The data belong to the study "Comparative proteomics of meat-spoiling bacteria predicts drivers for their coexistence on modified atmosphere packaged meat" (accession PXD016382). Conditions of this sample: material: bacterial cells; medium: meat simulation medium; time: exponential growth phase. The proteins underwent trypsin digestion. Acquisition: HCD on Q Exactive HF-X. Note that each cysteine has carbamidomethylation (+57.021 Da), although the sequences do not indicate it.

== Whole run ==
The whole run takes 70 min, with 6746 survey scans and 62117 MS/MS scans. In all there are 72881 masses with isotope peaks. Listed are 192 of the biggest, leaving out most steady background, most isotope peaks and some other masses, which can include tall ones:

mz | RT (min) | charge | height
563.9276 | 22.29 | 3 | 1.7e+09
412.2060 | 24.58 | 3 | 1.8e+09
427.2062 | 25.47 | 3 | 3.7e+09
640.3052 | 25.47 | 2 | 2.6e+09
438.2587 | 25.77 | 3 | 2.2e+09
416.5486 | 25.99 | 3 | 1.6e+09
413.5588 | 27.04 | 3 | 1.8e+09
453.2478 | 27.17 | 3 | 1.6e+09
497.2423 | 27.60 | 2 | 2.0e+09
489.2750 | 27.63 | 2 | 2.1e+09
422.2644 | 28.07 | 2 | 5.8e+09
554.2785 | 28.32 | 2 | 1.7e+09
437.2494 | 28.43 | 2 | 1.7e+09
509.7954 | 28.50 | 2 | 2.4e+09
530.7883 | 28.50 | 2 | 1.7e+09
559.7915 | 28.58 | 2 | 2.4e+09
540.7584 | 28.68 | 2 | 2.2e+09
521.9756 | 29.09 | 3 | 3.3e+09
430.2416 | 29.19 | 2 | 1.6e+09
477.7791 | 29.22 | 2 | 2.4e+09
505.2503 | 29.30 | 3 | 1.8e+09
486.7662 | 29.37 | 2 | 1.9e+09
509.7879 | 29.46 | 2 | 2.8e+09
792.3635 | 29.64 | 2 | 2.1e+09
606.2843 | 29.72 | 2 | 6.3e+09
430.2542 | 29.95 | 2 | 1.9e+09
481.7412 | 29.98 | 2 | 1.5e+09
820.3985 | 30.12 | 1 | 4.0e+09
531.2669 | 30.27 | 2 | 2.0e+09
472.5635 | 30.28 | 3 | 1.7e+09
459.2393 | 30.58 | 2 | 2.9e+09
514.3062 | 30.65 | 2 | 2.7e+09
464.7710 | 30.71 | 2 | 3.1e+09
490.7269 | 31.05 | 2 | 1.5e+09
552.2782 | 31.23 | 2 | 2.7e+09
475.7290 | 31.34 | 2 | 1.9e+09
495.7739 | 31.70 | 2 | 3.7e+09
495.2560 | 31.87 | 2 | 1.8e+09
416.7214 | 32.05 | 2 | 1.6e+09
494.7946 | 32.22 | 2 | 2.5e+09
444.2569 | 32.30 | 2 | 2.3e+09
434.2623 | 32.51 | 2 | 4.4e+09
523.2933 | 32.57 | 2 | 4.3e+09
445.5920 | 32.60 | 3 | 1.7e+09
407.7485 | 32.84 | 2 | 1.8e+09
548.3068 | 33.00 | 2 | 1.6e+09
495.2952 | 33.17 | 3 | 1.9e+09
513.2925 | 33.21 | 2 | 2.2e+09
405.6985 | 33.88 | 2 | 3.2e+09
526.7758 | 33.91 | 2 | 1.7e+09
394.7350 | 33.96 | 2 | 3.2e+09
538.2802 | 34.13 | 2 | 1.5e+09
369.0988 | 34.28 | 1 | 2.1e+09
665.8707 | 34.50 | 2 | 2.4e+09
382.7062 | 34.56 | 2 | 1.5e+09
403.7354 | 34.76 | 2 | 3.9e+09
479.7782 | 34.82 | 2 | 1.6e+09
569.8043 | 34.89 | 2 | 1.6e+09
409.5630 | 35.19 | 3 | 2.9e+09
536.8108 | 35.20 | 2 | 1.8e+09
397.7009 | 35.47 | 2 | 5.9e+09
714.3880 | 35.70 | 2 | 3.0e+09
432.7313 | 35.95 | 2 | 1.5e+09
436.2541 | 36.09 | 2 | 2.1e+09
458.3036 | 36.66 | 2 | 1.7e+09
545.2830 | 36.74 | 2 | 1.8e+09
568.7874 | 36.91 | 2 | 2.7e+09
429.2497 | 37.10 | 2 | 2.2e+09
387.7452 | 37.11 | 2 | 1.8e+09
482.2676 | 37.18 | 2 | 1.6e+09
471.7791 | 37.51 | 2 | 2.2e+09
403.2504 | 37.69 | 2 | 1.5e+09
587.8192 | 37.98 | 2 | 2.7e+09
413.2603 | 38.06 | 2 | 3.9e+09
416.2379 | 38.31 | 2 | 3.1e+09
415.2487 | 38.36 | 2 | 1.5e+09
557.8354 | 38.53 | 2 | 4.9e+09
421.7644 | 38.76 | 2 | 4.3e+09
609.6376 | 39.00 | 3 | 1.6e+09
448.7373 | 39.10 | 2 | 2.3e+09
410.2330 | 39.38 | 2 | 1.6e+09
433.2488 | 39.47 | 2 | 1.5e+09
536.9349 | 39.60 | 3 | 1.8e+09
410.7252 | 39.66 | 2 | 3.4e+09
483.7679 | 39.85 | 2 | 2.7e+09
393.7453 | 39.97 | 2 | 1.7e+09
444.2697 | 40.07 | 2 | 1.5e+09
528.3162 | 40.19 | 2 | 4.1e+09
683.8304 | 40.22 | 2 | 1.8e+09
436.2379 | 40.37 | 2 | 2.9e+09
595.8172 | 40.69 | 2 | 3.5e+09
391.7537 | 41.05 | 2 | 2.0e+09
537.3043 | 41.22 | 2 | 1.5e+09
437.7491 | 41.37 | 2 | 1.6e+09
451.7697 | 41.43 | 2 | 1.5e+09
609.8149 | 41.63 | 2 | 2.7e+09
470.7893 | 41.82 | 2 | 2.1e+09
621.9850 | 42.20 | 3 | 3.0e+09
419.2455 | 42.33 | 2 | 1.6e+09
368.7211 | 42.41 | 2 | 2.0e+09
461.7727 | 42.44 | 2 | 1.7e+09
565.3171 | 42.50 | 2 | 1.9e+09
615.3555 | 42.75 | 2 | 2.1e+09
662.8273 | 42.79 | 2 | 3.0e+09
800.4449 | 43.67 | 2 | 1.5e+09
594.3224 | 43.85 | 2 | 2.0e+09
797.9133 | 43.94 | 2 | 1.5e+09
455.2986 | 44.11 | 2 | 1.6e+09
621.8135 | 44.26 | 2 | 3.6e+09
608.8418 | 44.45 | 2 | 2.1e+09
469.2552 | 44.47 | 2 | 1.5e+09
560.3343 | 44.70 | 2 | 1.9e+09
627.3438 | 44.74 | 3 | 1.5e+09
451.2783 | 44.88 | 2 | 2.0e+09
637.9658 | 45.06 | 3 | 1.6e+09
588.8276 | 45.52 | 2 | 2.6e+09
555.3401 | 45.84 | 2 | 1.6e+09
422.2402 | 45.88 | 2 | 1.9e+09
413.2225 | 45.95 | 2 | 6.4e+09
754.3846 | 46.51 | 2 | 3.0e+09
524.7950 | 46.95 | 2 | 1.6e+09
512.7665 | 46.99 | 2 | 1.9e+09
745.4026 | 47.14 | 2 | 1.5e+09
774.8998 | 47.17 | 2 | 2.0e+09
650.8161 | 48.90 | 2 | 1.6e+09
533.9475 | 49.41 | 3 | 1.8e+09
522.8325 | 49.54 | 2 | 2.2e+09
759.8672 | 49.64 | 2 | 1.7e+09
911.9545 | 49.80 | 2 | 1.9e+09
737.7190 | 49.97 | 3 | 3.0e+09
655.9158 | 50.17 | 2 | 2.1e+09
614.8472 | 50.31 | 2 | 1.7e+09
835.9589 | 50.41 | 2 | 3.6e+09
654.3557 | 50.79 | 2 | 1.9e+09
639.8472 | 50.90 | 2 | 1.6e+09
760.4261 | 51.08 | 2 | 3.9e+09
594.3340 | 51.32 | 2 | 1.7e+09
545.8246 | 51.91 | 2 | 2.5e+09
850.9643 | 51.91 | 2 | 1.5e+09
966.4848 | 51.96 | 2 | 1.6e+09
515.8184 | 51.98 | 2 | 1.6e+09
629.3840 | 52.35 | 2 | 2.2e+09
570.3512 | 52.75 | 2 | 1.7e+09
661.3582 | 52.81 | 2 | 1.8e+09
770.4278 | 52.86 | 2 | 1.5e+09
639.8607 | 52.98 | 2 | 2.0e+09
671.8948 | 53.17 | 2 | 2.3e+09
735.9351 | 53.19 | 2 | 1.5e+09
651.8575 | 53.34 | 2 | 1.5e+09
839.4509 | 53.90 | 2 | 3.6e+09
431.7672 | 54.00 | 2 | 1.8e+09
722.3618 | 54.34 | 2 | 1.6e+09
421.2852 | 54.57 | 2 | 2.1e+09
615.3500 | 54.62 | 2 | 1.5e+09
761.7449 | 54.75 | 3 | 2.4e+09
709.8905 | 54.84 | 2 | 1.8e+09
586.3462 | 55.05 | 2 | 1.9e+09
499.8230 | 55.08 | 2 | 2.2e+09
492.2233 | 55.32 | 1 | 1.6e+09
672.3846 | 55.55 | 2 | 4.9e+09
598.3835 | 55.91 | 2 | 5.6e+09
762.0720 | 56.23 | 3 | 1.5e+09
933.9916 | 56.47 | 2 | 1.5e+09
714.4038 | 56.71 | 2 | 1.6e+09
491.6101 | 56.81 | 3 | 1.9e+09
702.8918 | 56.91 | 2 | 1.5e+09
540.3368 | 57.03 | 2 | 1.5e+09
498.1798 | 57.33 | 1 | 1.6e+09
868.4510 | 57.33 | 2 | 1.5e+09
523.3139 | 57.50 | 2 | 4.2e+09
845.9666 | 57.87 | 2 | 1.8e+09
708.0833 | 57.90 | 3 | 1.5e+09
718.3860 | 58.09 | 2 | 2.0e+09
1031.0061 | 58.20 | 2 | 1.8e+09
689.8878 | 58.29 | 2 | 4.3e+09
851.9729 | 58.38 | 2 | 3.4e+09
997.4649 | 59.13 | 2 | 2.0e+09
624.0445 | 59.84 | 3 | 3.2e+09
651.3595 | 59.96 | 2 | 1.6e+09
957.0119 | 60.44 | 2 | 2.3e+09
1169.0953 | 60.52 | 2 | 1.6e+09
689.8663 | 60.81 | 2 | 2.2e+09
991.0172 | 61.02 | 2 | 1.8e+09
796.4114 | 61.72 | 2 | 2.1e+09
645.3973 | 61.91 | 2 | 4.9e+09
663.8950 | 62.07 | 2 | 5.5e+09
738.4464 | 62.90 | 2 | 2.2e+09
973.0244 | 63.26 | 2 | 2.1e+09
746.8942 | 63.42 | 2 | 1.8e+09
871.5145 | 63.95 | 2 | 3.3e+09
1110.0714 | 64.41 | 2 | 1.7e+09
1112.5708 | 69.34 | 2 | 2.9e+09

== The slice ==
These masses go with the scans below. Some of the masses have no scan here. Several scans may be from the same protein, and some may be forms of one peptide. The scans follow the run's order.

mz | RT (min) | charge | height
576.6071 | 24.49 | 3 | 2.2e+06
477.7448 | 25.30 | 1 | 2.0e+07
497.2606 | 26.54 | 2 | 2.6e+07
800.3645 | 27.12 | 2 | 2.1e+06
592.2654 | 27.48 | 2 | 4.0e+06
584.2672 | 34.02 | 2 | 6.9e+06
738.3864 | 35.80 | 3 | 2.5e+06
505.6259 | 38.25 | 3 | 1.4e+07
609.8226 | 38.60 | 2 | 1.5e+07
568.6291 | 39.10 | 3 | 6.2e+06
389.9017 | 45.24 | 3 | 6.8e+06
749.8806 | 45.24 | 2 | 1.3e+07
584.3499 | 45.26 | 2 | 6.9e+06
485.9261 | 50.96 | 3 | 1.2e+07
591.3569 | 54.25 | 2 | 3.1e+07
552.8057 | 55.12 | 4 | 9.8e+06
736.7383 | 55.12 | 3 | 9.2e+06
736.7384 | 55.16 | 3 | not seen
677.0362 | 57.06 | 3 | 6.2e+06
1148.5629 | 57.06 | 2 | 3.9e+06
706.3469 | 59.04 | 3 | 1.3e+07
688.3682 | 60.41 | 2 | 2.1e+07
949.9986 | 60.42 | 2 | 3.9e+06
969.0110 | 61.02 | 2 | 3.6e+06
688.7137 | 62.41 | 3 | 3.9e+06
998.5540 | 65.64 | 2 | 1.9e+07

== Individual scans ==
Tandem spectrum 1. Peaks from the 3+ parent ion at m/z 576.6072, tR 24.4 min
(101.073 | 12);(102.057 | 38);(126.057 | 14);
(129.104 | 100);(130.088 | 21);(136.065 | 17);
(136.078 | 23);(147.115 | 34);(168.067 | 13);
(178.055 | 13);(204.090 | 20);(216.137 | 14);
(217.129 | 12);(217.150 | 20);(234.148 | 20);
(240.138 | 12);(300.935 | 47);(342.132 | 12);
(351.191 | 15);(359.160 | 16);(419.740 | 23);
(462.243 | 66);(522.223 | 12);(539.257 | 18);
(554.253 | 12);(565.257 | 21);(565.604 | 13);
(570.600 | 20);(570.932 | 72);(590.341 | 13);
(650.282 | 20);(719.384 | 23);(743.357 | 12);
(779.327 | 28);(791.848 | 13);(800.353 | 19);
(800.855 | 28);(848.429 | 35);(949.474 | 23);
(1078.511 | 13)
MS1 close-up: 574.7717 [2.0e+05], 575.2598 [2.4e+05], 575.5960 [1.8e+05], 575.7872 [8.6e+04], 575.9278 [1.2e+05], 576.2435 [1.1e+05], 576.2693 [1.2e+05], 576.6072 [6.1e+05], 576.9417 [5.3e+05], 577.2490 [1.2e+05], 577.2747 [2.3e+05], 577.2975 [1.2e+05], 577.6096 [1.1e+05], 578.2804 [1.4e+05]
Rank 1: KDDYQETEEKPMSK
Estimated confidence: 99%
From: DnaD domain protein (MX635_07460, A0AAW8RA45)
Fragment matches: y1 +K at 147.115 | y2 +S at 234.148 | y4 +PM at 462.243 | y5 +K at 590.341 | y6 +E at 719.384 | y7 +E at 848.429 | y8 +T at 949.474 | y9 +E at 1078.511 | y13++ at 800.353 | b3 +KDD at 359.160 | b4 +Y at 522.223 | b5 +Q at 650.282 | b6 +E at 779.327 | y1-H2O at 129.104 | y1-NH3 at 130.088 | y6-H2O++ at 351.191 | y13-NH3++ at 791.848 | b3-NH3 at 342.132 | a2 at 216.137 | prec-H2O+++ at 570.600 | prec-NH3+++ at 570.932 | imm. Q at 101.073 | imm. E at 102.057 | imm. Y at 136.078 | y13++ 13C at 800.855

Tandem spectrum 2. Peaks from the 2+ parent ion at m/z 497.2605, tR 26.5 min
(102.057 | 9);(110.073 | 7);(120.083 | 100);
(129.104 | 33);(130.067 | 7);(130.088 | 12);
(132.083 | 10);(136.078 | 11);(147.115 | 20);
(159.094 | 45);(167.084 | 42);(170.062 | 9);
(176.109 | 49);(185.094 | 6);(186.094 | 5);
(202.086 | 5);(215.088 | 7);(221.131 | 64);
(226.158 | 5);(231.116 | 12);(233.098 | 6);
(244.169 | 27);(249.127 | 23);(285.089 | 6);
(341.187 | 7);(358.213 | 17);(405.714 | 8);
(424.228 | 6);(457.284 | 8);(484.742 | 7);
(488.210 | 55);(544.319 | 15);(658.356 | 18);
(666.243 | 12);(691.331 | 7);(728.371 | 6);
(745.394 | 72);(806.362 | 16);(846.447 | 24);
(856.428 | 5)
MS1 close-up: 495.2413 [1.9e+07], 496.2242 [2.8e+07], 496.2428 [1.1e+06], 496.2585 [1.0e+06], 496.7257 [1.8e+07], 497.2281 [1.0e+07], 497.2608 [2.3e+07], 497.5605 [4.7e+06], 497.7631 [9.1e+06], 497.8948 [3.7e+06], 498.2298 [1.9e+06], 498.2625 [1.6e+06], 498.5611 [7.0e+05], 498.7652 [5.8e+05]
Rank 1: FTSNSVNPK
Estimated confidence: 99%
From: DnaD domain protein (MX635_07460, A0AAW8RA45)
Fragment matches: y1 +K at 147.115 | y2 +P at 244.169 | y3 +N at 358.213 | y4 +V at 457.284 | y5 +S at 544.319 | y6 +N at 658.356 | y7 +S at 745.394 | y8 +T at 846.447 | b2 +FT at 249.127 | y1-H2O at 129.104 | y1-NH3 at 130.088 | y2-H2O at 226.158 | y3-NH3 at 341.187 | y7-NH3 at 728.371 | b2-H2O at 231.116 | a2 at 221.131 | int. SN at 202.086 | imm. F at 120.083

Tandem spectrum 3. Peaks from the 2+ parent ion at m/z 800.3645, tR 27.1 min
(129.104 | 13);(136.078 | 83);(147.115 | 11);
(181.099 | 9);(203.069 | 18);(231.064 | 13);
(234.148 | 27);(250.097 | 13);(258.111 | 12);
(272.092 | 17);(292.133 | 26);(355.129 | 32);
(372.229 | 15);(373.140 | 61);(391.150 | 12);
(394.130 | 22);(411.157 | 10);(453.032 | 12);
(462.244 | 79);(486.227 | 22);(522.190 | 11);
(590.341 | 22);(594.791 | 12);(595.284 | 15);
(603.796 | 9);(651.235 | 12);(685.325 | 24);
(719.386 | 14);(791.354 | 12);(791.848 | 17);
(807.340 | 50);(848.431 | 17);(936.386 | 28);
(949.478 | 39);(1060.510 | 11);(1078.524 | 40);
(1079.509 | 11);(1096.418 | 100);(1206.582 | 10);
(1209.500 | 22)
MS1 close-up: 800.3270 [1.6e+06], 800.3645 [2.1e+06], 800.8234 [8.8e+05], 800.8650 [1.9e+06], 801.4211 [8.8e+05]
Against scan 1, this peptide measures about 128.09 Da lighter. Shared peaks include that scan's y1, y2, y4, y5, y6, y7, y8 and y9. Shifted by that mass: that scan's b4 to 394.130 (b3 here), b5 to 522.190 (b4 here), b6 to 651.235 (b5 here).
Rank 1: DDYQETEEKPMSK
Estimated confidence: 90%
From: DnaD domain protein (MX635_07460, A0AAW8RA45)
Fragment matches: y1 +K at 147.115 | y2 +S at 234.148 | y4 +PM at 462.244 | y5 +K at 590.341 | y6 +E at 719.386 | y7 +E at 848.431 | y8 +T at 949.478 | y9 +E at 1078.524 | y10 +Q at 1206.582 | y10++ at 603.796 | y11++ +Y at 685.325 | b2 +DD at 231.064 | b3 +Y at 394.130 | b4 +Q at 522.190 | b5 +E at 651.235 | y1-H2O at 129.104 | y9-H2O at 1060.510 | y10-H2O++ at 594.791 | y10-NH3++ at 595.284 | a2 at 203.069 | prec-H2O++ at 791.354 | prec-NH3++ at 791.848 | int. QE at 258.111 | int. YQ at 292.133 | imm. Y at 136.078

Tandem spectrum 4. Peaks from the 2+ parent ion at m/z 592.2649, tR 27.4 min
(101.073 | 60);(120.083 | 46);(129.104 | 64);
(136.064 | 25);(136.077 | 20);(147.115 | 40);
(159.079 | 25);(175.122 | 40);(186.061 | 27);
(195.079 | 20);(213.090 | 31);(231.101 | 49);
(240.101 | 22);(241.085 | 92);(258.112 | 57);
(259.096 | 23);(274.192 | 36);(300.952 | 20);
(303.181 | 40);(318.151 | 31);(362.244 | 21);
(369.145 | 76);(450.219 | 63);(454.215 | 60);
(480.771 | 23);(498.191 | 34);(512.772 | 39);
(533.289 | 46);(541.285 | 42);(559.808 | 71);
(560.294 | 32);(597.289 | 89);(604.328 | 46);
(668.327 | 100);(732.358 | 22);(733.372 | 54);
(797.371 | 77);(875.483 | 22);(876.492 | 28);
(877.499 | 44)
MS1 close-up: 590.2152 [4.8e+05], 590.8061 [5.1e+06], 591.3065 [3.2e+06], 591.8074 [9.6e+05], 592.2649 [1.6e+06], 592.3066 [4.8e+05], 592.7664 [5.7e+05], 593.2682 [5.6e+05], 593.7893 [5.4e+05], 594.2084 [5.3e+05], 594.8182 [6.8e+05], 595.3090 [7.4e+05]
Rank 1: EEQEAFM(+15.99)QR
Estimated confidence: 99%
From: DnaD domain protein (MX635_07460, A0AAW8RA45)
Fragment matches: y1 +R at 175.122 | y2 +Q at 303.181 | y3 +M(+15.99) at 450.219 | y4 +F at 597.289 | y5 +A at 668.327 | y6 +E at 797.371 | b2 +EE at 259.096 | y4-CH4SO at 533.289 | y5-CH4SO at 604.328 | y6-CH4SO at 733.372 | y7-H2O++ at 454.215 | b2-H2O at 241.085 | b3-H2O at 369.145 | b4-H2O at 498.191 | a2 at 231.101 | int. EQ-H2O at 240.101 | int. EQ at 258.112 | imm. Q at 101.073 | imm. F at 120.083

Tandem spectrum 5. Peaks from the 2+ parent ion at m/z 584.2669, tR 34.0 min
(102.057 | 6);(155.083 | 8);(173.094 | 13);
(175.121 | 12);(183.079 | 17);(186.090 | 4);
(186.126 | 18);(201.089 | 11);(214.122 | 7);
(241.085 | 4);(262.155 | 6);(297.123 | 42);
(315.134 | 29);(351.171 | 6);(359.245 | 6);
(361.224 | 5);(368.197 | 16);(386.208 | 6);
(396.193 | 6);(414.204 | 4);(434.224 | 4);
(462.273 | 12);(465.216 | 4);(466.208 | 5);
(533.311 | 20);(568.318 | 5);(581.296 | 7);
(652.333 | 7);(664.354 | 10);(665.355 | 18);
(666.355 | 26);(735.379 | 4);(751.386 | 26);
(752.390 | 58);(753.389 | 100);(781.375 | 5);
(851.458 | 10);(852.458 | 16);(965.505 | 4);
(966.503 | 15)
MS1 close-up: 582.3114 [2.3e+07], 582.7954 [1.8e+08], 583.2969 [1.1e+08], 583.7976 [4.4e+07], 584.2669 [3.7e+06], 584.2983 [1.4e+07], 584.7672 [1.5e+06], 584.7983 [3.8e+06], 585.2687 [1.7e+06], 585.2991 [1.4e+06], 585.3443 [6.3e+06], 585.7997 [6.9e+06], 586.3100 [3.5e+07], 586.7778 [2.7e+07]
Relative to scan 4, the neutral mass is about 16.00 Da lighter. The peaks in common include scan 4's y1. Shifted by that mass: scan 4's y3 to 434.224, y4 to 581.296, y5 to 652.333, y6 to 781.375.
Rank 1: EEQEAFMQR
Estimated confidence: 90%
From: DnaD domain protein (MX635_07460, A0AAW8RA45)
Fragment matches: y1 +R at 175.121 | y3 +MQ at 434.224 | y4 +F at 581.296 | y5 +A at 652.333 | y6 +E at 781.375 | b2-H2O at 241.085 | a1 at 102.057

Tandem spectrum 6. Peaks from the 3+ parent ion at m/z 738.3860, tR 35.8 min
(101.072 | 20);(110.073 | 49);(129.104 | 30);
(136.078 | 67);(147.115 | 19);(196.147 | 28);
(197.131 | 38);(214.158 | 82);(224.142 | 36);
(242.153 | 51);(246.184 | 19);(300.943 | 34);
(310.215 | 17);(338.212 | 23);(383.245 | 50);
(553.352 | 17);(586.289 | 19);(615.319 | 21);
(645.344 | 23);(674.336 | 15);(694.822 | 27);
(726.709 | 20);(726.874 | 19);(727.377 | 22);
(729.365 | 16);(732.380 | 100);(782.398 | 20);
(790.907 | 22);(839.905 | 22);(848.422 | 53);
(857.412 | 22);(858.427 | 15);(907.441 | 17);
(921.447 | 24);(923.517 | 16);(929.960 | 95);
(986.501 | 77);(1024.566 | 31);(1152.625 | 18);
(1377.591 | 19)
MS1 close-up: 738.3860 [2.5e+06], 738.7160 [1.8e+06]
Rank 1: QLIYDQYHQTNQQAVHVK
Estimated confidence: 99%
From: DnaD domain protein (MX635_07460, A0AAW8RA45)
Fragment matches: y1 +K at 147.115 | y2 +V at 246.184 | y3 +H at 383.245 | y5 +AV at 553.352 | y8 +NQQ at 923.517 | y9 +T at 1024.566 | y10 +Q at 1152.625 | y11++ +H at 645.344 | y12++ +Y at 726.874 | y13++ +Q at 790.907 | y14++ +D at 848.422 | y15++ +Y at 929.960 | y16++ +I at 986.501 | b2 +QL at 242.153 | y1-H2O at 129.104 | y13-NH3++ at 782.398 | y14-NH3++ at 839.905 | y15-NH3++ at 921.447 | b2-H2O at 224.142 | b3-NH3 at 338.212 | b5-H2O at 615.319 | b9-H2O++ at 586.289 | b14-H2O++ at 857.412 | b15-NH3++ at 907.441 | a1 at 101.072 | a2 at 214.158 | prec-H2O+++ at 732.380 | imm. H at 110.073 | imm. Y at 136.078 | y12++ 13C at 727.377

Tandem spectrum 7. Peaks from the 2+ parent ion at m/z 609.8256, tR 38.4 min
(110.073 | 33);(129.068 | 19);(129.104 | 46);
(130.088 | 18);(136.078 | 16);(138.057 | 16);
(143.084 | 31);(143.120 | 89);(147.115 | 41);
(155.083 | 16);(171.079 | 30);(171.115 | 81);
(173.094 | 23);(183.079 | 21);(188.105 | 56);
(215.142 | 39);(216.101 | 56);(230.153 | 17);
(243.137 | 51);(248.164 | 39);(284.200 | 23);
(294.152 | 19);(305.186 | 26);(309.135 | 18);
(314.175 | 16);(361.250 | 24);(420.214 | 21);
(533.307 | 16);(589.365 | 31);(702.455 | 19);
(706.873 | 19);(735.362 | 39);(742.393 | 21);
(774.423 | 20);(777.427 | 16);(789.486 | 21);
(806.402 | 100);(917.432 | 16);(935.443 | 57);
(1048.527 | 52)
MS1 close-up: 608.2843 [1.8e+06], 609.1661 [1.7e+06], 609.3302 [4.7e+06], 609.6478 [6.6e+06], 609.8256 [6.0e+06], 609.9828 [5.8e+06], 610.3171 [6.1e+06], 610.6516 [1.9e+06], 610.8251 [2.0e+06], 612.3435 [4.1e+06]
Rank 1: AVLEASDIDTGK
Estimated confidence: 99%
From: DnaD domain protein (MX635_07460, A0AAW8RA45)
Fragment matches: y1 +K at 147.115 | y3 +TG at 305.186 | y4 +D at 420.214 | y7 +SDI at 735.362 | y8 +A at 806.402 | y9 +E at 935.443 | y10 +L at 1048.527 | b2 +AV at 171.115 | b3 +L at 284.200 | y1-H2O at 129.104 | y1-NH3 at 130.088 | y9-H2O at 917.432 | a2 at 143.120 | int. LE-CO at 215.142 | int. LE at 243.137 | int. LEA at 314.175

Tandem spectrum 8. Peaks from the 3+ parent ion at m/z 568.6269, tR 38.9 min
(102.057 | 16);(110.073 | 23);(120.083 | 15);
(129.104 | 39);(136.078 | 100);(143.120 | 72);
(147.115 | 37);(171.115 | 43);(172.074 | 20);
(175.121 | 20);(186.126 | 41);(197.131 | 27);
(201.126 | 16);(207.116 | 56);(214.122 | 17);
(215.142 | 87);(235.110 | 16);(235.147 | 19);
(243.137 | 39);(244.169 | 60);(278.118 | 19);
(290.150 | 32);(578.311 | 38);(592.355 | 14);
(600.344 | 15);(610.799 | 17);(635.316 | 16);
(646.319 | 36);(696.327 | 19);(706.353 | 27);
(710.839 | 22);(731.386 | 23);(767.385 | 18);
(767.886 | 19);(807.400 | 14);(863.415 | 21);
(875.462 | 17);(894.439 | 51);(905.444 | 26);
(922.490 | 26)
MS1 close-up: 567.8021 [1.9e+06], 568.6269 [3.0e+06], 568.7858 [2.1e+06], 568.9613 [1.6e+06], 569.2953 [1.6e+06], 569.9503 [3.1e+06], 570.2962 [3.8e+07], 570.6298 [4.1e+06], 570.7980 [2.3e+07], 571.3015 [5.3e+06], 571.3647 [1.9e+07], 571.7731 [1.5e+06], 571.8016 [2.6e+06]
Rank 1: AVLEASDIDTGKVDDR
Estimated confidence: 90%
From: DnaD domain protein (MX635_07460, A0AAW8RA45)
Fragment matches: y1 +R at 175.121 | y2 +D at 290.150 | y8 at 905.444 | y11++ +SDI at 610.799 | y12++ +A at 646.319 | y13++ +E at 710.839 | y14++ +L at 767.385 | b2 +AV at 171.115 | a2 at 143.120 | imm. E at 102.057 | y14++ 13C at 767.886
Likely interfering peptide: ELSTAEMVEK, 2+, precursor 568.79. Ions: y1 at 147.115 | b2 at 243.137 | y5 at 635.316 | y6 at 706.353 | y7 at 807.400 | y8 at 894.439

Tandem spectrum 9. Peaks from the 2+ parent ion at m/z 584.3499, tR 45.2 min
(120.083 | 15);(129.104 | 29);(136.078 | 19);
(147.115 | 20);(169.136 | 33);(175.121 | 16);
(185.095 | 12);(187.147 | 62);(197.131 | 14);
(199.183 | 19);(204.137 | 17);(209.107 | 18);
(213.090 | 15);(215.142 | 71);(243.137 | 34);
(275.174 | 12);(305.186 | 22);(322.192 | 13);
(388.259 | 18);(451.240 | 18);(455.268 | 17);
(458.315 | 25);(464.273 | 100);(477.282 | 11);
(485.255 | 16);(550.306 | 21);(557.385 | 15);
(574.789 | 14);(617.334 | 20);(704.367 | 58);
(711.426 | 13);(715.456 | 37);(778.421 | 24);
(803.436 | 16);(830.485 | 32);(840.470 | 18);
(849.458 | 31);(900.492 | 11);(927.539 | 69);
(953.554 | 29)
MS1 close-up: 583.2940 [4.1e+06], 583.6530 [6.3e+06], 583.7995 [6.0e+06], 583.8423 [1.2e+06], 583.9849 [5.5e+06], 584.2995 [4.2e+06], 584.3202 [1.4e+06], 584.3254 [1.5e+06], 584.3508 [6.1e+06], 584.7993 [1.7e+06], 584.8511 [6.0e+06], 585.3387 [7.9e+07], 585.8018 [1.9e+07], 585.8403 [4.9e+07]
Rank 1: TIIELIHSGGK
Estimated confidence: 99%
From: Heptaprenyl diphosphate synthase (CKN69_03455, A0A5F0MGD0)
Fragment matches: y1 +K at 147.115 | y2 +G at 204.137 | y5 +HSG at 485.255 | y7 +LI at 711.426 | y8 +E at 840.470 | y9 +I at 953.554 | y9++ at 477.282 | b2 +TI at 215.142 | y1-H2O at 129.104 | b2-H2O at 197.131 | a2 at 187.147
Likely interfering peptide: IEPDGTVGLIR, 2+, precursor 585.34. Ions: y1 at 175.121 | b2 at 243.137 | y4 at 458.315 | y5 at 557.385 | y7 at 715.456 | y8 at 830.485 | y9 at 927.539

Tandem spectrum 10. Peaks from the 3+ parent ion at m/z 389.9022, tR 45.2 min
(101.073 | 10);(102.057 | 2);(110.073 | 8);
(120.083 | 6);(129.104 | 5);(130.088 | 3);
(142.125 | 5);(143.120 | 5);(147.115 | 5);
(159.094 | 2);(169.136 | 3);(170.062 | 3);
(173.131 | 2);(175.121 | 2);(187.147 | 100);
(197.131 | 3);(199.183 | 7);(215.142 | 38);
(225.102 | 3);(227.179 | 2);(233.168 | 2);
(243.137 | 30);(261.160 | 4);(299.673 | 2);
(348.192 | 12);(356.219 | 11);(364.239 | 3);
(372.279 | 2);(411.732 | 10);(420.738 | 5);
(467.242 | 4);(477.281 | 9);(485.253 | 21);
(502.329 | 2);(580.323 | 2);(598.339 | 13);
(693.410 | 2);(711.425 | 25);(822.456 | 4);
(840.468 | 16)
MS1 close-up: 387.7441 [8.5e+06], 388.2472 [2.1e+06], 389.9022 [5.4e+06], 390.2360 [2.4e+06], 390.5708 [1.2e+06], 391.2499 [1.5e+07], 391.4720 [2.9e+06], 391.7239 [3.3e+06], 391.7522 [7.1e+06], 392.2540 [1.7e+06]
The same neutral mass as scan 9, at another charge and at about the same time. Shared peaks include that scan's b2, y1, y5, y7, y8 and y9++.
Rank 1: TIIELIHSGGK
Estimated confidence: 99%
From: Heptaprenyl diphosphate synthase (CKN69_03455, A0A5F0MGD0)
Fragment matches: y1 +K at 147.115 | y3 +GG at 261.160 | y4 +S at 348.192 | y5 +H at 485.253 | y6 +I at 598.339 | y6++ at 299.673 | y7 +L at 711.425 | y7++ at 356.219 | y8 +E at 840.468 | y8++ at 420.738 | y9++ +I at 477.281 | b2 +TI at 215.142 | y1-H2O at 129.104 | y1-NH3 at 130.088 | y5-H2O at 467.242 | y6-H2O at 580.323 | y7-H2O at 693.410 | y8-H2O at 822.456 | y8-H2O++ at 411.732 | b2-H2O at 197.131 | a2 at 187.147 | int. II-CO at 199.183 | int. HS at 225.102 | int. II at 227.179 | int. IE at 243.137 | int. LIH at 364.239 | imm. E at 102.057 | imm. H at 110.073

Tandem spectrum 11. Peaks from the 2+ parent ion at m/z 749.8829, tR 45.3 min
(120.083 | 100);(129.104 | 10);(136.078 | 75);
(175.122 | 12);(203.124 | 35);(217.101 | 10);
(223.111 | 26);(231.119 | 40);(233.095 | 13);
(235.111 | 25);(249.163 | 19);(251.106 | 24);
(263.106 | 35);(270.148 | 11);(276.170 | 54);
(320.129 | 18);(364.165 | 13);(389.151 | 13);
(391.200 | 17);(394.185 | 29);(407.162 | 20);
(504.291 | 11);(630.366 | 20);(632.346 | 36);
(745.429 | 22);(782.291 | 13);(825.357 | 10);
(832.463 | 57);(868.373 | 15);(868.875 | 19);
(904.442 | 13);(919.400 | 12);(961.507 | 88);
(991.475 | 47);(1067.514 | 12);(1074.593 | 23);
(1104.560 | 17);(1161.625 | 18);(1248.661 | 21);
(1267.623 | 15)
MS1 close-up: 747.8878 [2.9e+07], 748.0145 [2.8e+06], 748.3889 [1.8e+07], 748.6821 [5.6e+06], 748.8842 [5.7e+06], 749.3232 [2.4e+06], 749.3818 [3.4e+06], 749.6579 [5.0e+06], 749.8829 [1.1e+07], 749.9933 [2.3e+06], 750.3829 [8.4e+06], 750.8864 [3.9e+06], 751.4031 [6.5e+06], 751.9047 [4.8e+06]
Rank 1: YSSSIESIQIDTR
Estimated confidence: 75%
Other candidates: YSSSLESIQIDTR, 25%
The I/L forms fit the peaks equally well.
From: Heptaprenyl diphosphate synthase (CKN69_03455, A0A5F0MGD0)
Fragment matches under the best match: y1 +R at 175.122 | y2 +T at 276.170 | y3 +D at 391.200 | y5 +QI at 632.346 | y6 +I at 745.429 | y7 +S at 832.463 | y8 +E at 961.507 | y9 +I at 1074.593 | y10 +S at 1161.625 | y11 +S at 1248.661 | b2 +YS at 251.106 | b2-H2O at 233.095 | b3-H2O at 320.129 | b4-H2O at 407.162 | a2 at 223.111 | imm. Y at 136.078
Likely interfering peptide: MVYISCNPSTLGR, 2+, precursor 749.37. Ions: b2 at 231.119 | b3 at 394.185 | y6 at 630.366 | y8 at 904.442 | y9 at 991.475 | y10 at 1104.560 | y11 at 1267.623

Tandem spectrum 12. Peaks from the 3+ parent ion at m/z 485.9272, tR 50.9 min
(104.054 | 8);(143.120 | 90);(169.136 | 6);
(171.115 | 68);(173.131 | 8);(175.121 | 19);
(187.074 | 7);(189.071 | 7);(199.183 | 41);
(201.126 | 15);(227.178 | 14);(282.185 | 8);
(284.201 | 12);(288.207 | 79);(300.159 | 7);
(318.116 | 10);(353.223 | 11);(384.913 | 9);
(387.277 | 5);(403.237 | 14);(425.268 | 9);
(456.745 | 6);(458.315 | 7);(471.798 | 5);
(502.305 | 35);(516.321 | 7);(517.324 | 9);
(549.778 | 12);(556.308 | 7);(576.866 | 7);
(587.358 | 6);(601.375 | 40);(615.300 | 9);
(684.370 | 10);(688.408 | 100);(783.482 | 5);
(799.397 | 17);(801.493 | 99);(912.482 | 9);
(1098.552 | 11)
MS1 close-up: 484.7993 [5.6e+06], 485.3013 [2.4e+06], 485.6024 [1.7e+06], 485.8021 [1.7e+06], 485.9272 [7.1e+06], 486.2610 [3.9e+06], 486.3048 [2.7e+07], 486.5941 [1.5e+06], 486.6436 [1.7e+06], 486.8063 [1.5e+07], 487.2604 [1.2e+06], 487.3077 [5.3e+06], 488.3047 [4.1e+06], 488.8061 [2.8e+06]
Rank 1: ILMGELDQMHLR
Estimated confidence: 99%
From: Heptaprenyl diphosphate synthase (CKN69_03455, A0A5F0MGD0)
Fragment matches: y1 +R at 175.121 | y2 +L at 288.207 | y3 +H at 425.268 | y4 +M at 556.308 | y5 +Q at 684.370 | y6 +D at 799.397 | y7 +L at 912.482 | y7++ at 456.745 | y9 +GE at 1098.552 | y9++ at 549.778 | y10++ +M at 615.300 | b2 +IL at 227.178 | a2 at 199.183 | int. GEL at 300.159 | int. MGE at 318.116 | imm. M at 104.054
Likely interfering peptide: AVLSVVDLR, 2+, precursor 486.30. Ions: b2 at 171.115 | b3 at 284.201 | y3 at 403.237 | y4 at 502.305 | y5 at 601.375 | y6 at 688.408 | y7 at 801.493

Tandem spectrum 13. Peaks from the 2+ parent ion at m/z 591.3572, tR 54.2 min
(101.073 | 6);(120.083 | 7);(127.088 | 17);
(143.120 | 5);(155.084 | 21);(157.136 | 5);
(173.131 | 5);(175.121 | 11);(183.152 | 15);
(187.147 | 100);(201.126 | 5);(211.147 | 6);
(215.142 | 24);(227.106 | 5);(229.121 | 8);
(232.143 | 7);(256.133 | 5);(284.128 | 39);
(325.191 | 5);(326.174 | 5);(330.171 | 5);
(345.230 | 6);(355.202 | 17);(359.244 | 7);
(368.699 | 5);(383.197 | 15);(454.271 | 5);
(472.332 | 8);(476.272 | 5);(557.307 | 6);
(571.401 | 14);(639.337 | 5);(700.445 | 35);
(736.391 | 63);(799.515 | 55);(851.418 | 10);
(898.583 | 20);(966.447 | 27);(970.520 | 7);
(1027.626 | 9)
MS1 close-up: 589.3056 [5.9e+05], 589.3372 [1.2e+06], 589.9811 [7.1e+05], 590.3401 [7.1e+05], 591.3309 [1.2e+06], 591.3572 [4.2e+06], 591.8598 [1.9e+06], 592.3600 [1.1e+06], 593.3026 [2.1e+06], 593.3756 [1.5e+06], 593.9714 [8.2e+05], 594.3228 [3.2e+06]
Rank 1: GPEVVEVLAIR
Estimated confidence: 99%
From: dTTP/UTP pyrophosphatase (CKN69_12430, A0A2R8A1K6)
Fragment matches: y1 +R at 175.121 | y3 +AI at 359.244 | y4 +L at 472.332 | y5 +V at 571.401 | y6 +E at 700.445 | y7 +V at 799.515 | y8 +V at 898.583 | y9 +E at 1027.626 | b2 +GP at 155.084 | b3 +E at 284.128 | b4 +V at 383.197 | a2 at 127.088 | a3 at 256.133 | a4 at 355.202 | int. EV-CO at 201.126 | int. PE at 227.106 | int. EV at 229.121 | int. PEV at 326.174

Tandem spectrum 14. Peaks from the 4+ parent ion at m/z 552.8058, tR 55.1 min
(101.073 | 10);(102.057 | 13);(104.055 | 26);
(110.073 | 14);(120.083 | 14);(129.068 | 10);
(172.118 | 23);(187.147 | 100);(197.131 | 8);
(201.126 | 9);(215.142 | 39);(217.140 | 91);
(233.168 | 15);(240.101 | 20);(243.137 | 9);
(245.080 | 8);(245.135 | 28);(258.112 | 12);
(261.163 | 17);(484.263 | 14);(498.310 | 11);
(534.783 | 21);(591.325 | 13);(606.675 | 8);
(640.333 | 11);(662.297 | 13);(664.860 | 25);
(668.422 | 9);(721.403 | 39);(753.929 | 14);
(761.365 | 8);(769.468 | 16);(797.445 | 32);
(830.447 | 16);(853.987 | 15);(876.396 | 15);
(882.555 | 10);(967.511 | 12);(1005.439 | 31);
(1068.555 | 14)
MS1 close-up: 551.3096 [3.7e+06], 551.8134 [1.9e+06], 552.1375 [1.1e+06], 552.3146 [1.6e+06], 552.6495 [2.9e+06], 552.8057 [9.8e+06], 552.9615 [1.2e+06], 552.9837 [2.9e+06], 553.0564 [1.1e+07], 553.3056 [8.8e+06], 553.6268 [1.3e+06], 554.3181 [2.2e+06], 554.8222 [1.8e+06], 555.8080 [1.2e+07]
Rank 1: MLEQLSGTTHEVLTAVHLTK
Estimated confidence: 90%
From: dTTP/UTP pyrophosphatase (CKN69_12430, A0A2R8A1K6)
Fragment matches: y4 at 498.310 | y6 +AV at 668.422 | y7 +T at 769.468 | y8 +L at 882.555 | y14++ at 753.929 | y15++ +S at 797.445 | y16++ +L at 853.987 | b2 +ML at 245.135 | a2 at 217.140 | imm. Q at 101.073 | imm. E at 102.057 | imm. M at 104.055 | imm. H at 110.073

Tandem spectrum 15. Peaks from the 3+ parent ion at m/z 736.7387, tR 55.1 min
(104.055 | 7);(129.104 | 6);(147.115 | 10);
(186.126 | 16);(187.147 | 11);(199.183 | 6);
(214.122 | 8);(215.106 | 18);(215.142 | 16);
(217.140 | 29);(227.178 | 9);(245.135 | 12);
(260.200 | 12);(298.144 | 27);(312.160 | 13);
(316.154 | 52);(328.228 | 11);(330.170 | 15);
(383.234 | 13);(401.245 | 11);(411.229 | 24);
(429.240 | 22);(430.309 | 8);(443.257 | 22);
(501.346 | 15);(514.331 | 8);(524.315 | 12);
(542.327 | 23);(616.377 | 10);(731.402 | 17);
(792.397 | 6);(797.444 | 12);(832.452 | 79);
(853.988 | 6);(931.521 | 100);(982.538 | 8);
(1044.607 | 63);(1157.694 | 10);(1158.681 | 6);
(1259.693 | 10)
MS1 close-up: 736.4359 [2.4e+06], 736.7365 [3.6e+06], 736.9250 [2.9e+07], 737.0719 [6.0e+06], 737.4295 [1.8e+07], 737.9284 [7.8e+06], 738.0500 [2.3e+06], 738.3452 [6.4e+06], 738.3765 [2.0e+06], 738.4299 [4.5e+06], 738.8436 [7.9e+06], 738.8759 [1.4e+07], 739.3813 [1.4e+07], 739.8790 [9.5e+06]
The same neutral mass as scan 14, in a different charge state and at about the same time. The peaks in common include that scan's b2, y15++ and y16++.
Rank 1: MLEQLSGTTHEVLTAVHLTK
Estimated confidence: 60%
From: dTTP/UTP pyrophosphatase (CKN69_12430, A0A2R8A1K6), if the peptide is right
Fragment matches: y1 +K at 147.115 | y15++ at 797.444 | y16++ +L at 853.988 | y18++ +EQ at 982.538 | b2 +ML at 245.135 | y1-H2O at 129.104 | a2 at 217.140 | imm. M at 104.055
Likely interfering peptide: VDTLLVTDDAGILK, 2+, precursor 736.93. Ions: b2 at 215.106 | y2 at 260.200 | b3 at 316.154 | b4 at 429.240 | y4 at 430.309 | y5 at 501.346 | b5 at 542.327 | y6 at 616.377 | y7 at 731.402 | y8 at 832.452 | y9 at 931.521 | y10 at 1044.607 | y11 at 1157.694

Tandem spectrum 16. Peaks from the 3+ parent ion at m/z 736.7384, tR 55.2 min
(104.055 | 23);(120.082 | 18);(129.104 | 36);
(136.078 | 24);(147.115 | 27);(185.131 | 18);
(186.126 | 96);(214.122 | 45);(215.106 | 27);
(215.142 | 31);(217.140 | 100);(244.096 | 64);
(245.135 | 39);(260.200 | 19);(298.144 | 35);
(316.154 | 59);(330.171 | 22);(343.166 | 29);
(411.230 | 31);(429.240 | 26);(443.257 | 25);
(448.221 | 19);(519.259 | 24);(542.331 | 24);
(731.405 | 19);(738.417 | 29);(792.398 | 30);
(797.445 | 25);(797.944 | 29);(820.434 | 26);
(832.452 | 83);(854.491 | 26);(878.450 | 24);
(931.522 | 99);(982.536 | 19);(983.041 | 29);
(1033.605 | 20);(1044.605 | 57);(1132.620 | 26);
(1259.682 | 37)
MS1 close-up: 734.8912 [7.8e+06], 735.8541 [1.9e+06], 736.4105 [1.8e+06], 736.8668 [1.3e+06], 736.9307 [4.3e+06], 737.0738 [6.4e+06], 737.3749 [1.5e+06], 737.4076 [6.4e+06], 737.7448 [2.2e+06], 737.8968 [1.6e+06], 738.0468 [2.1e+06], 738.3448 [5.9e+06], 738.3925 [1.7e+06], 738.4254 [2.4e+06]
Rank 1: MLEQLSGTTHEVLTAVHLTK
Estimated confidence: 60%
From: dTTP/UTP pyrophosphatase (CKN69_12430, A0A2R8A1K6), if the peptide is right
Fragment matches: y1 +K at 147.115 | y15++ at 797.445 | y18++ +EQL at 982.536 | b2 +ML at 245.135 | a2 at 217.140 | imm. M at 104.055 | y15++ 13C at 797.944 | y18++ 13C at 983.041

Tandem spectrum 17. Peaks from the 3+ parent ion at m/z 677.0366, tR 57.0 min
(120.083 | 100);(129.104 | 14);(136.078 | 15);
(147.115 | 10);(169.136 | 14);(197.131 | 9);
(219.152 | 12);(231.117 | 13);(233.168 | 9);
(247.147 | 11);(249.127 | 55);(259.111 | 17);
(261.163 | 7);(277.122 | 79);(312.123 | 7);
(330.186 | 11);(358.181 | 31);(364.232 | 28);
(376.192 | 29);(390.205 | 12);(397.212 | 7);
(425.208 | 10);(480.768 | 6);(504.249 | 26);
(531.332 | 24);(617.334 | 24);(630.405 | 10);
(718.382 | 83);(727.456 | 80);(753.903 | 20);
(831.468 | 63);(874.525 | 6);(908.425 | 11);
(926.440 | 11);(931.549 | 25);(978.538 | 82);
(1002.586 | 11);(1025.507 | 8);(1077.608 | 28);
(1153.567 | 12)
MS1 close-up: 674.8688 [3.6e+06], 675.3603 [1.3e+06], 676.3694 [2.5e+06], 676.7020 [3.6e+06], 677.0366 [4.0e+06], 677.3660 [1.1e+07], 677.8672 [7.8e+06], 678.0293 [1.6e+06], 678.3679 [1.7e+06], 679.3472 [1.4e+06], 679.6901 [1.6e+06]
Rank 1: KIDGDFYSVAGFPVSVVAR selected as M+2
Estimated confidence: 90%
From: dTTP/UTP pyrophosphatase (CKN69_12430, A0A2R8A1K6)
Fragment matches: y5 at 531.332 | y6 +V at 630.405 | y7 +P at 727.456 | y7++ at 364.232 | y8 +F at 874.525 | y9 +G at 931.549 | y10 +A at 1002.586 | b8 at 926.440 | b9 +V at 1025.507 | b11 +AG at 1153.567 | b4-NH3 at 397.212 | b8-H2O at 908.425 | b9-H2O++ at 504.249 | imm. F at 120.083 | imm. Y at 136.078

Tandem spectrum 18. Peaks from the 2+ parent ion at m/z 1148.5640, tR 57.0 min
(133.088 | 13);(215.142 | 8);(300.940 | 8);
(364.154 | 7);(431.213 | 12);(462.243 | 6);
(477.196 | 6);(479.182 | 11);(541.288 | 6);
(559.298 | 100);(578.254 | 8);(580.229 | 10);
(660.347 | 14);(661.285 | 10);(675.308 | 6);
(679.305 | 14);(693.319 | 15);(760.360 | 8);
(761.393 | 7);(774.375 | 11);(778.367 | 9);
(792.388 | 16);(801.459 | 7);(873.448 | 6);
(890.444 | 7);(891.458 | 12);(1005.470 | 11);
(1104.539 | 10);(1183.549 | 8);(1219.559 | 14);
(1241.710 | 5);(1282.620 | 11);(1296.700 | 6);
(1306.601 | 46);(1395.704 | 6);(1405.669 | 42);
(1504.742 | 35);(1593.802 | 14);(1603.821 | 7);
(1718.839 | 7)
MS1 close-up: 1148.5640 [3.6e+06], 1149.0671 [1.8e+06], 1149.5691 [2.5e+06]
Rank 1: ITTDFDVVVSDVDETTPPSMK
Estimated confidence: 99%
From: dTTP/UTP pyrophosphatase (CKN69_12430, A0A2R8A1K6)
Fragment matches: y4 at 462.243 | y5 +P at 559.298 | y6 +T at 660.347 | y7 +T at 761.393 | y8 +E at 890.444 | y9 +D at 1005.470 | y10 +V at 1104.539 | y11 +D at 1219.559 | y12 +S at 1306.601 | y13 +V at 1405.669 | y14 +V at 1504.742 | y15 +V at 1603.821 | y16 +D at 1718.839 | b2 +IT at 215.142 | b6 at 693.319 | b7 +V at 792.388 | b8 +V at 891.458 | y5-H2O at 541.288 | b6-H2O at 675.308 | b7-H2O at 774.375 | b8-H2O at 873.448 | int. TDF at 364.154 | int. TDFD at 479.182

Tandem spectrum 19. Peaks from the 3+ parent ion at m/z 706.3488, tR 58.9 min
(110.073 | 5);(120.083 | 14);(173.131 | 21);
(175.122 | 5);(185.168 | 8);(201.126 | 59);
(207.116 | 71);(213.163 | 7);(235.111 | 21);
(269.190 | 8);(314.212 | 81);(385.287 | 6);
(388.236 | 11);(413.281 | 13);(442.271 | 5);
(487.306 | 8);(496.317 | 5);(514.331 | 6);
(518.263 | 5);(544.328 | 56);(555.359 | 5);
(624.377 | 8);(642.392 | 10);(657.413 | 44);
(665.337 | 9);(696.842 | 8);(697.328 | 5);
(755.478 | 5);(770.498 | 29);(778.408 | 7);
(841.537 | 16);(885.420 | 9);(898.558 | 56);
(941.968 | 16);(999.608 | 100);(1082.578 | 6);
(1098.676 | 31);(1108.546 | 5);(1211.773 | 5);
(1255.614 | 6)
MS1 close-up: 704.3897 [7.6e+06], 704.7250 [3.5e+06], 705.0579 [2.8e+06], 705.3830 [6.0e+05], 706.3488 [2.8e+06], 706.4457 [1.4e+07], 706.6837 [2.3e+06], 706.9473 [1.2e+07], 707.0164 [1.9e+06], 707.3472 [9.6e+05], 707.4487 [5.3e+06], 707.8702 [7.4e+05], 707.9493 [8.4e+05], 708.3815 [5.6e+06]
Rank 1: SFLDVYHFDSQLFNQEK
Estimated confidence: 99%
From: DnaD domain protein (MX635_07460, A0AAW8RA45)
Fragment matches: y4 at 518.263 | y5 +F at 665.337 | y6 +L at 778.408 | y9 +DSQ at 1108.546 | y10 +F at 1255.614 | y11++ +H at 696.842 | y14++ +DVY at 885.420 | y15++ +L at 941.968 | b2 +SF at 235.111 | a2 at 207.116 | imm. H at 110.073 | imm. F at 120.083

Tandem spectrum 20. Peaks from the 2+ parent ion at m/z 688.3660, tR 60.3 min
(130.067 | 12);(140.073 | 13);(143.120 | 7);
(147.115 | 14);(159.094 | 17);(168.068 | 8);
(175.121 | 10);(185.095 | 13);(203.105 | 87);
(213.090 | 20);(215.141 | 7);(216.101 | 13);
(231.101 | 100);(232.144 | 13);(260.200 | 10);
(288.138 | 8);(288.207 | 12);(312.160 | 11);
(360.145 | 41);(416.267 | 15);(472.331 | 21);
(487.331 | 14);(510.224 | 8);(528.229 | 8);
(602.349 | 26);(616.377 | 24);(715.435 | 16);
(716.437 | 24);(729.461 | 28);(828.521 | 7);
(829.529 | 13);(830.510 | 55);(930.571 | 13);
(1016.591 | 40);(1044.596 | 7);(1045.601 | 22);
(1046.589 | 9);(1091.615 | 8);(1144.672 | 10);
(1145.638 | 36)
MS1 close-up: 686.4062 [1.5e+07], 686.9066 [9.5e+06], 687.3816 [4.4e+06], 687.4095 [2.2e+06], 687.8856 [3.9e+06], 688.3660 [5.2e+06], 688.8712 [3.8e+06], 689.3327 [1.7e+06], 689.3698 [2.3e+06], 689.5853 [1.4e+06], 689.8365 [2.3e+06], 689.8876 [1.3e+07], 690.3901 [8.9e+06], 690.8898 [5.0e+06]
Rank 1: TEEWTLENLLK
Estimated confidence: 99%
From: DnaD domain protein (MX635_07460, A0AAW8RA45)
Fragment matches: y1 +K at 147.115 | y2 +L at 260.200 | y4 +NL at 487.331 | y5 +E at 616.377 | y6 +L at 729.461 | y7 +T at 830.510 | y8 +W at 1016.591 | y9 +E at 1145.638 | b2 +TE at 231.101 | b3 +E at 360.145 | b2-H2O at 213.090 | a2 at 203.105 | int. TL at 215.141 | int. WT at 288.138 | imm. W at 159.094
Likely interfering peptide: ETVDTLIWAIGR, 2+, precursor 687.38. Ions: y1 at 175.121 | y2 at 232.144 | y4 at 416.267 | y5 at 602.349 | y6 at 715.435 | y7 at 828.521 | y9 at 1044.596

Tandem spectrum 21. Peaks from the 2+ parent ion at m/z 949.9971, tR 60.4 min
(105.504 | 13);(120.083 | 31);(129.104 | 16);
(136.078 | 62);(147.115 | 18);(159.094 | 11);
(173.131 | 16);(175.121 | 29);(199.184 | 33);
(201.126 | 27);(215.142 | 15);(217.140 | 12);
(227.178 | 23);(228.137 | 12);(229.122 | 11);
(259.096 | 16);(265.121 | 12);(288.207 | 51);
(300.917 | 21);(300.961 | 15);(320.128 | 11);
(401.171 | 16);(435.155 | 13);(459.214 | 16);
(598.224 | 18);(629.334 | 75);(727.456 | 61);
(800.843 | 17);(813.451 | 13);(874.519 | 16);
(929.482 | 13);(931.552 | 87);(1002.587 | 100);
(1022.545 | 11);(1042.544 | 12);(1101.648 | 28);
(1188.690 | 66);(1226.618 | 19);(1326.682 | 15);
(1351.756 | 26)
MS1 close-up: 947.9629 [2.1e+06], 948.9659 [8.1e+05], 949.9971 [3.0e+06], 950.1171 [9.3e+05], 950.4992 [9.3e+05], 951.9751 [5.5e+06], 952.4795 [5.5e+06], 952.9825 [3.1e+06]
Rank 1: IDGDFYSVAGFPVSVVAR
Estimated confidence: 99%
From: dTTP/UTP pyrophosphatase (CKN69_12430, A0A2R8A1K6)
Fragment matches: y1 +R at 175.121 | y7 at 727.456 | y8 +F at 874.519 | y9 +G at 931.552 | y10 +A at 1002.587 | y11 +V at 1101.648 | y12 +S at 1188.690 | y13 +Y at 1351.756 | b2 +ID at 229.122 | b4 +GD at 401.171 | a2 at 201.126 | int. VAG at 228.137 | int. GDF at 320.128 | int. DGDF at 435.155 | imm. F at 120.083 | imm. Y at 136.078

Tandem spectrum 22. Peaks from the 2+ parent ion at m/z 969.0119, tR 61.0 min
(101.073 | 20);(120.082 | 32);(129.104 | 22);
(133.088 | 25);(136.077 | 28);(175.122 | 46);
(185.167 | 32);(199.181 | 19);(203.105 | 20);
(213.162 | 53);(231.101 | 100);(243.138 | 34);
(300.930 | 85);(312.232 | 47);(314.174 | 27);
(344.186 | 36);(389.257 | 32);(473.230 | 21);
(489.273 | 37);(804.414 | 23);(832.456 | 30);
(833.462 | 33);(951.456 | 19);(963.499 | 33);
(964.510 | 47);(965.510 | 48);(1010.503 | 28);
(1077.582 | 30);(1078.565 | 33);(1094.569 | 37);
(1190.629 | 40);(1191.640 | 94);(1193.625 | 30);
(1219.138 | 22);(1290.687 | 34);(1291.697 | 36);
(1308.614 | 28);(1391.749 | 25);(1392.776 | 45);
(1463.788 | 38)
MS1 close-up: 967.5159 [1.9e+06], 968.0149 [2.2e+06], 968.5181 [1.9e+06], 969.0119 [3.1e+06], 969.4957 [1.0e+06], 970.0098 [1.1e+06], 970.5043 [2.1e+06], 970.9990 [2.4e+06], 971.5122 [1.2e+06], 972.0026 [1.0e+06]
Rank 1: TELEATVN(+0.98)LMENSITIR selected as M+2
Estimated confidence: 55%
Other candidates: TELEATVNLMENSITIR selected as M+3, 35%
The extra dalton could be deamidation or an isotope peak.
From: Heptaprenyl diphosphate synthase (CKN69_03455, A0A5F0MGD0)
Fragment matches under the best match: y1 +R at 175.122 | y3 +TI at 389.257 | y7 at 832.456 | y8 +M at 963.499 | y11 +VN(+0.98)L at 1290.687 | y12 +T at 1391.749 | b2 +TE at 231.101 | b3 +L at 344.186 | b4 +E at 473.230 | a2 at 203.105 | int. LEA at 314.174 | y7 13C at 833.462 | y8 13C at 964.510 | y8 13C2 at 965.510 | y11 13C at 1291.697

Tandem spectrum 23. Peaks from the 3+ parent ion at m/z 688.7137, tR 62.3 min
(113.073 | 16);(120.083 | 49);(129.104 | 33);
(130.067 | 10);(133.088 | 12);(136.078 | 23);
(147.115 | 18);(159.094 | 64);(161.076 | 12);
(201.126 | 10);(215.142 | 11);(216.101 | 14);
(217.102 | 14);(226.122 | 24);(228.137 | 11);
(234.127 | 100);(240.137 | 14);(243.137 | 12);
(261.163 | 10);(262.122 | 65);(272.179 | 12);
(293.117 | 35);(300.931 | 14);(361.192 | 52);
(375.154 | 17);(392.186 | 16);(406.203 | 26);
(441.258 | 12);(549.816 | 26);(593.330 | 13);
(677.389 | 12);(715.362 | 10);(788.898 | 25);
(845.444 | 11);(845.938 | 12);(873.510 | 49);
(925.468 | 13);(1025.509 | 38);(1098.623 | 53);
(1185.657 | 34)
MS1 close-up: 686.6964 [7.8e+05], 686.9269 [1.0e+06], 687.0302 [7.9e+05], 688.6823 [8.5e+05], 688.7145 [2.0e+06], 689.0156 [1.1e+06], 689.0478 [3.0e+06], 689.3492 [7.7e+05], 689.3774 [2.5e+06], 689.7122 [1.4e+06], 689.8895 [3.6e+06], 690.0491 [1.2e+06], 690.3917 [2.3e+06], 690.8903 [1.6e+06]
Rank 1: NFVYELLSPQPVHVFFK
Estimated confidence: 99%
From: DnaD domain protein (MX635_07460, A0AAW8RA45)
Fragment matches: y1 +K at 147.115 | y3 +FF at 441.258 | y5 +HV at 677.389 | y7 +PV at 873.510 | y9 +PQ at 1098.623 | y9++ at 549.816 | y10 +S at 1185.657 | y10++ at 593.330 | b2 +NF at 262.122 | b3 +V at 361.192 | y1-H2O at 129.104 | a2 at 234.127 | int. LS at 201.126 | int. EL-CO at 215.142 | int. PQ at 226.122 | int. EL at 243.137 | int. YE at 293.117 | int. VYE at 392.186 | int. YEL at 406.203 | imm. F at 120.083 | imm. Y at 136.078

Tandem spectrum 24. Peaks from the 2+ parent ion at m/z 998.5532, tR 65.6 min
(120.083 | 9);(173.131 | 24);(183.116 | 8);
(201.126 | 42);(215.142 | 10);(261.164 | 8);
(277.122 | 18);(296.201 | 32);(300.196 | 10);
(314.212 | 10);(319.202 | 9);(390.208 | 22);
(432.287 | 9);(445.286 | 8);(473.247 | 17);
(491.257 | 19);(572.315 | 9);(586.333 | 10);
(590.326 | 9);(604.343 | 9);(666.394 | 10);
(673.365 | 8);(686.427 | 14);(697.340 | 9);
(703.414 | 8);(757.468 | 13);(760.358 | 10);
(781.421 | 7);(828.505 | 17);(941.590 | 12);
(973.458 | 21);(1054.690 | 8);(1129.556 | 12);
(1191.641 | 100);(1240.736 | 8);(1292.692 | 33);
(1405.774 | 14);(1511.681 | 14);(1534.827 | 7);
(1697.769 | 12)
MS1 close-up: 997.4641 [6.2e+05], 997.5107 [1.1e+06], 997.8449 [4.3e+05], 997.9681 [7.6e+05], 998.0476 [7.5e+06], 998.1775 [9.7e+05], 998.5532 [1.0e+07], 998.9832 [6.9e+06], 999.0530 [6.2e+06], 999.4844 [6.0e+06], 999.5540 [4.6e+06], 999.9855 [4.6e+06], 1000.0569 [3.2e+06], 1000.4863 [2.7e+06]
Rank 1: VTLFELTPAEIDAYIATK selected as M+1
Estimated confidence: 99%
From: dTTP/UTP pyrophosphatase (CKN69_12430, A0A2R8A1K6)
Fragment matches: y3 +ATK at 319.202 | y4 +I at 432.287 | y6 +AY at 666.394 | y7 +D at 781.421 | y11 at 1191.641 | y12 +T at 1292.692 | y13 +L at 1405.774 | y14 +E at 1534.827 | b2 +VT at 201.126 | b3 +L at 314.212 | b5 +FE at 590.326 | b6 +L at 703.414 | b2-H2O at 183.116 | b3-H2O at 296.201 | b5-H2O at 572.315 | a2 at 173.131 | int. TL at 215.142 | int. LF at 261.164 | int. FE at 277.122 | int. LFE at 390.208 | int. TLFE at 491.257 | imm. F at 120.083

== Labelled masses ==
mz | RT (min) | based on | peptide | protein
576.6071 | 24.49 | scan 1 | KDDYQETEEKPMSK | DnaD domain protein (A0AAW8RA45)
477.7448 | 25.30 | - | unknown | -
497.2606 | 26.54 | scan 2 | FTSNSVNPK | DnaD domain protein (A0AAW8RA45)
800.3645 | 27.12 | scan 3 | DDYQETEEKPMSK | DnaD domain protein (A0AAW8RA45)
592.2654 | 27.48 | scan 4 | EEQEAFM(+15.99)QR | DnaD domain protein (A0AAW8RA45)
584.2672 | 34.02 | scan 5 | EEQEAFMQR | DnaD domain protein (A0AAW8RA45)
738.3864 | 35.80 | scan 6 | QLIYDQYHQTNQQAVHVK | DnaD domain protein (A0AAW8RA45)
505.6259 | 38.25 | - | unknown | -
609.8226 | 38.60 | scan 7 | AVLEASDIDTGK | DnaD domain protein (A0AAW8RA45)
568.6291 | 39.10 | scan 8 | AVLEASDIDTGKVDDR | DnaD domain protein (A0AAW8RA45)
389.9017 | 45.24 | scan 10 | TIIELIHSGGK | Heptaprenyl diphosphate synthase (A0A5F0MGD0)
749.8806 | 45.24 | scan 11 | YSSSIESIQIDTR (I or L uncertain) | Heptaprenyl diphosphate synthase (A0A5F0MGD0)
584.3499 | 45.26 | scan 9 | TIIELIHSGGK | Heptaprenyl diphosphate synthase (A0A5F0MGD0)
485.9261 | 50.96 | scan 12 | ILMGELDQMHLR | Heptaprenyl diphosphate synthase (A0A5F0MGD0)
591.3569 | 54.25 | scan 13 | GPEVVEVLAIR | dTTP/UTP pyrophosphatase (A0A2R8A1K6)
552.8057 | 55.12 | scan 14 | MLEQLSGTTHEVLTAVHLTK | dTTP/UTP pyrophosphatase (A0A2R8A1K6)
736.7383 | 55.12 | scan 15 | MLEQLSGTTHEVLTAVHLTK (uncertain) | dTTP/UTP pyrophosphatase (A0A2R8A1K6), if the peptide is right
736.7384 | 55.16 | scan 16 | MLEQLSGTTHEVLTAVHLTK (uncertain) | dTTP/UTP pyrophosphatase (A0A2R8A1K6), if the peptide is right
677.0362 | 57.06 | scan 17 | KIDGDFYSVAGFPVSVVAR selected as M+2 | dTTP/UTP pyrophosphatase (A0A2R8A1K6)
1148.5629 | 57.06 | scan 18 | ITTDFDVVVSDVDETTPPSMK | dTTP/UTP pyrophosphatase (A0A2R8A1K6)
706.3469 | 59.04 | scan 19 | SFLDVYHFDSQLFNQEK | DnaD domain protein (A0AAW8RA45)
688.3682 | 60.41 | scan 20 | TEEWTLENLLK | DnaD domain protein (A0AAW8RA45)
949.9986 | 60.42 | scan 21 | IDGDFYSVAGFPVSVVAR | dTTP/UTP pyrophosphatase (A0A2R8A1K6)
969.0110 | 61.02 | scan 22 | TELEATVN(+0.98)LMENSITIR selected as M+2 (uncertain) | Heptaprenyl diphosphate synthase (A0A5F0MGD0)
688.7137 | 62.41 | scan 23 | NFVYELLSPQPVHVFFK | DnaD domain protein (A0AAW8RA45)
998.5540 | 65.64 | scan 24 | VTLFELTPAEIDAYIATK selected as M+1 | dTTP/UTP pyrophosphatase (A0A2R8A1K6)

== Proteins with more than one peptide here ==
- Scans 1, 2, 3, 4, 5, 6, 7, 8, 19, 20 and 23: 10 peptides of DnaD domain protein (MX635_07460, A0AAW8RA45). These scans cover residues 103-119, 143-151, 159-175, 244-259, 263-280, 340-350 and 448-470 of its 478 residues.
- Scans 9, 10, 11, 12 and 22: 4 peptides of Heptaprenyl diphosphate synthase (CKN69_03455, A0A5F0MGD0). These scans cover residues 15-31, 38-48, 130-142 and 147-158 of its 326 residues.
- Scans 13, 14, 17, 18, 21 and 24: 6 peptides of dTTP/UTP pyrophosphatase (CKN69_12430, A0A2R8A1K6). These scans cover residues 19-50, 90-109, 122-139 and 160-178 of its 184 residues. Scans 15 and 16 may belong here too.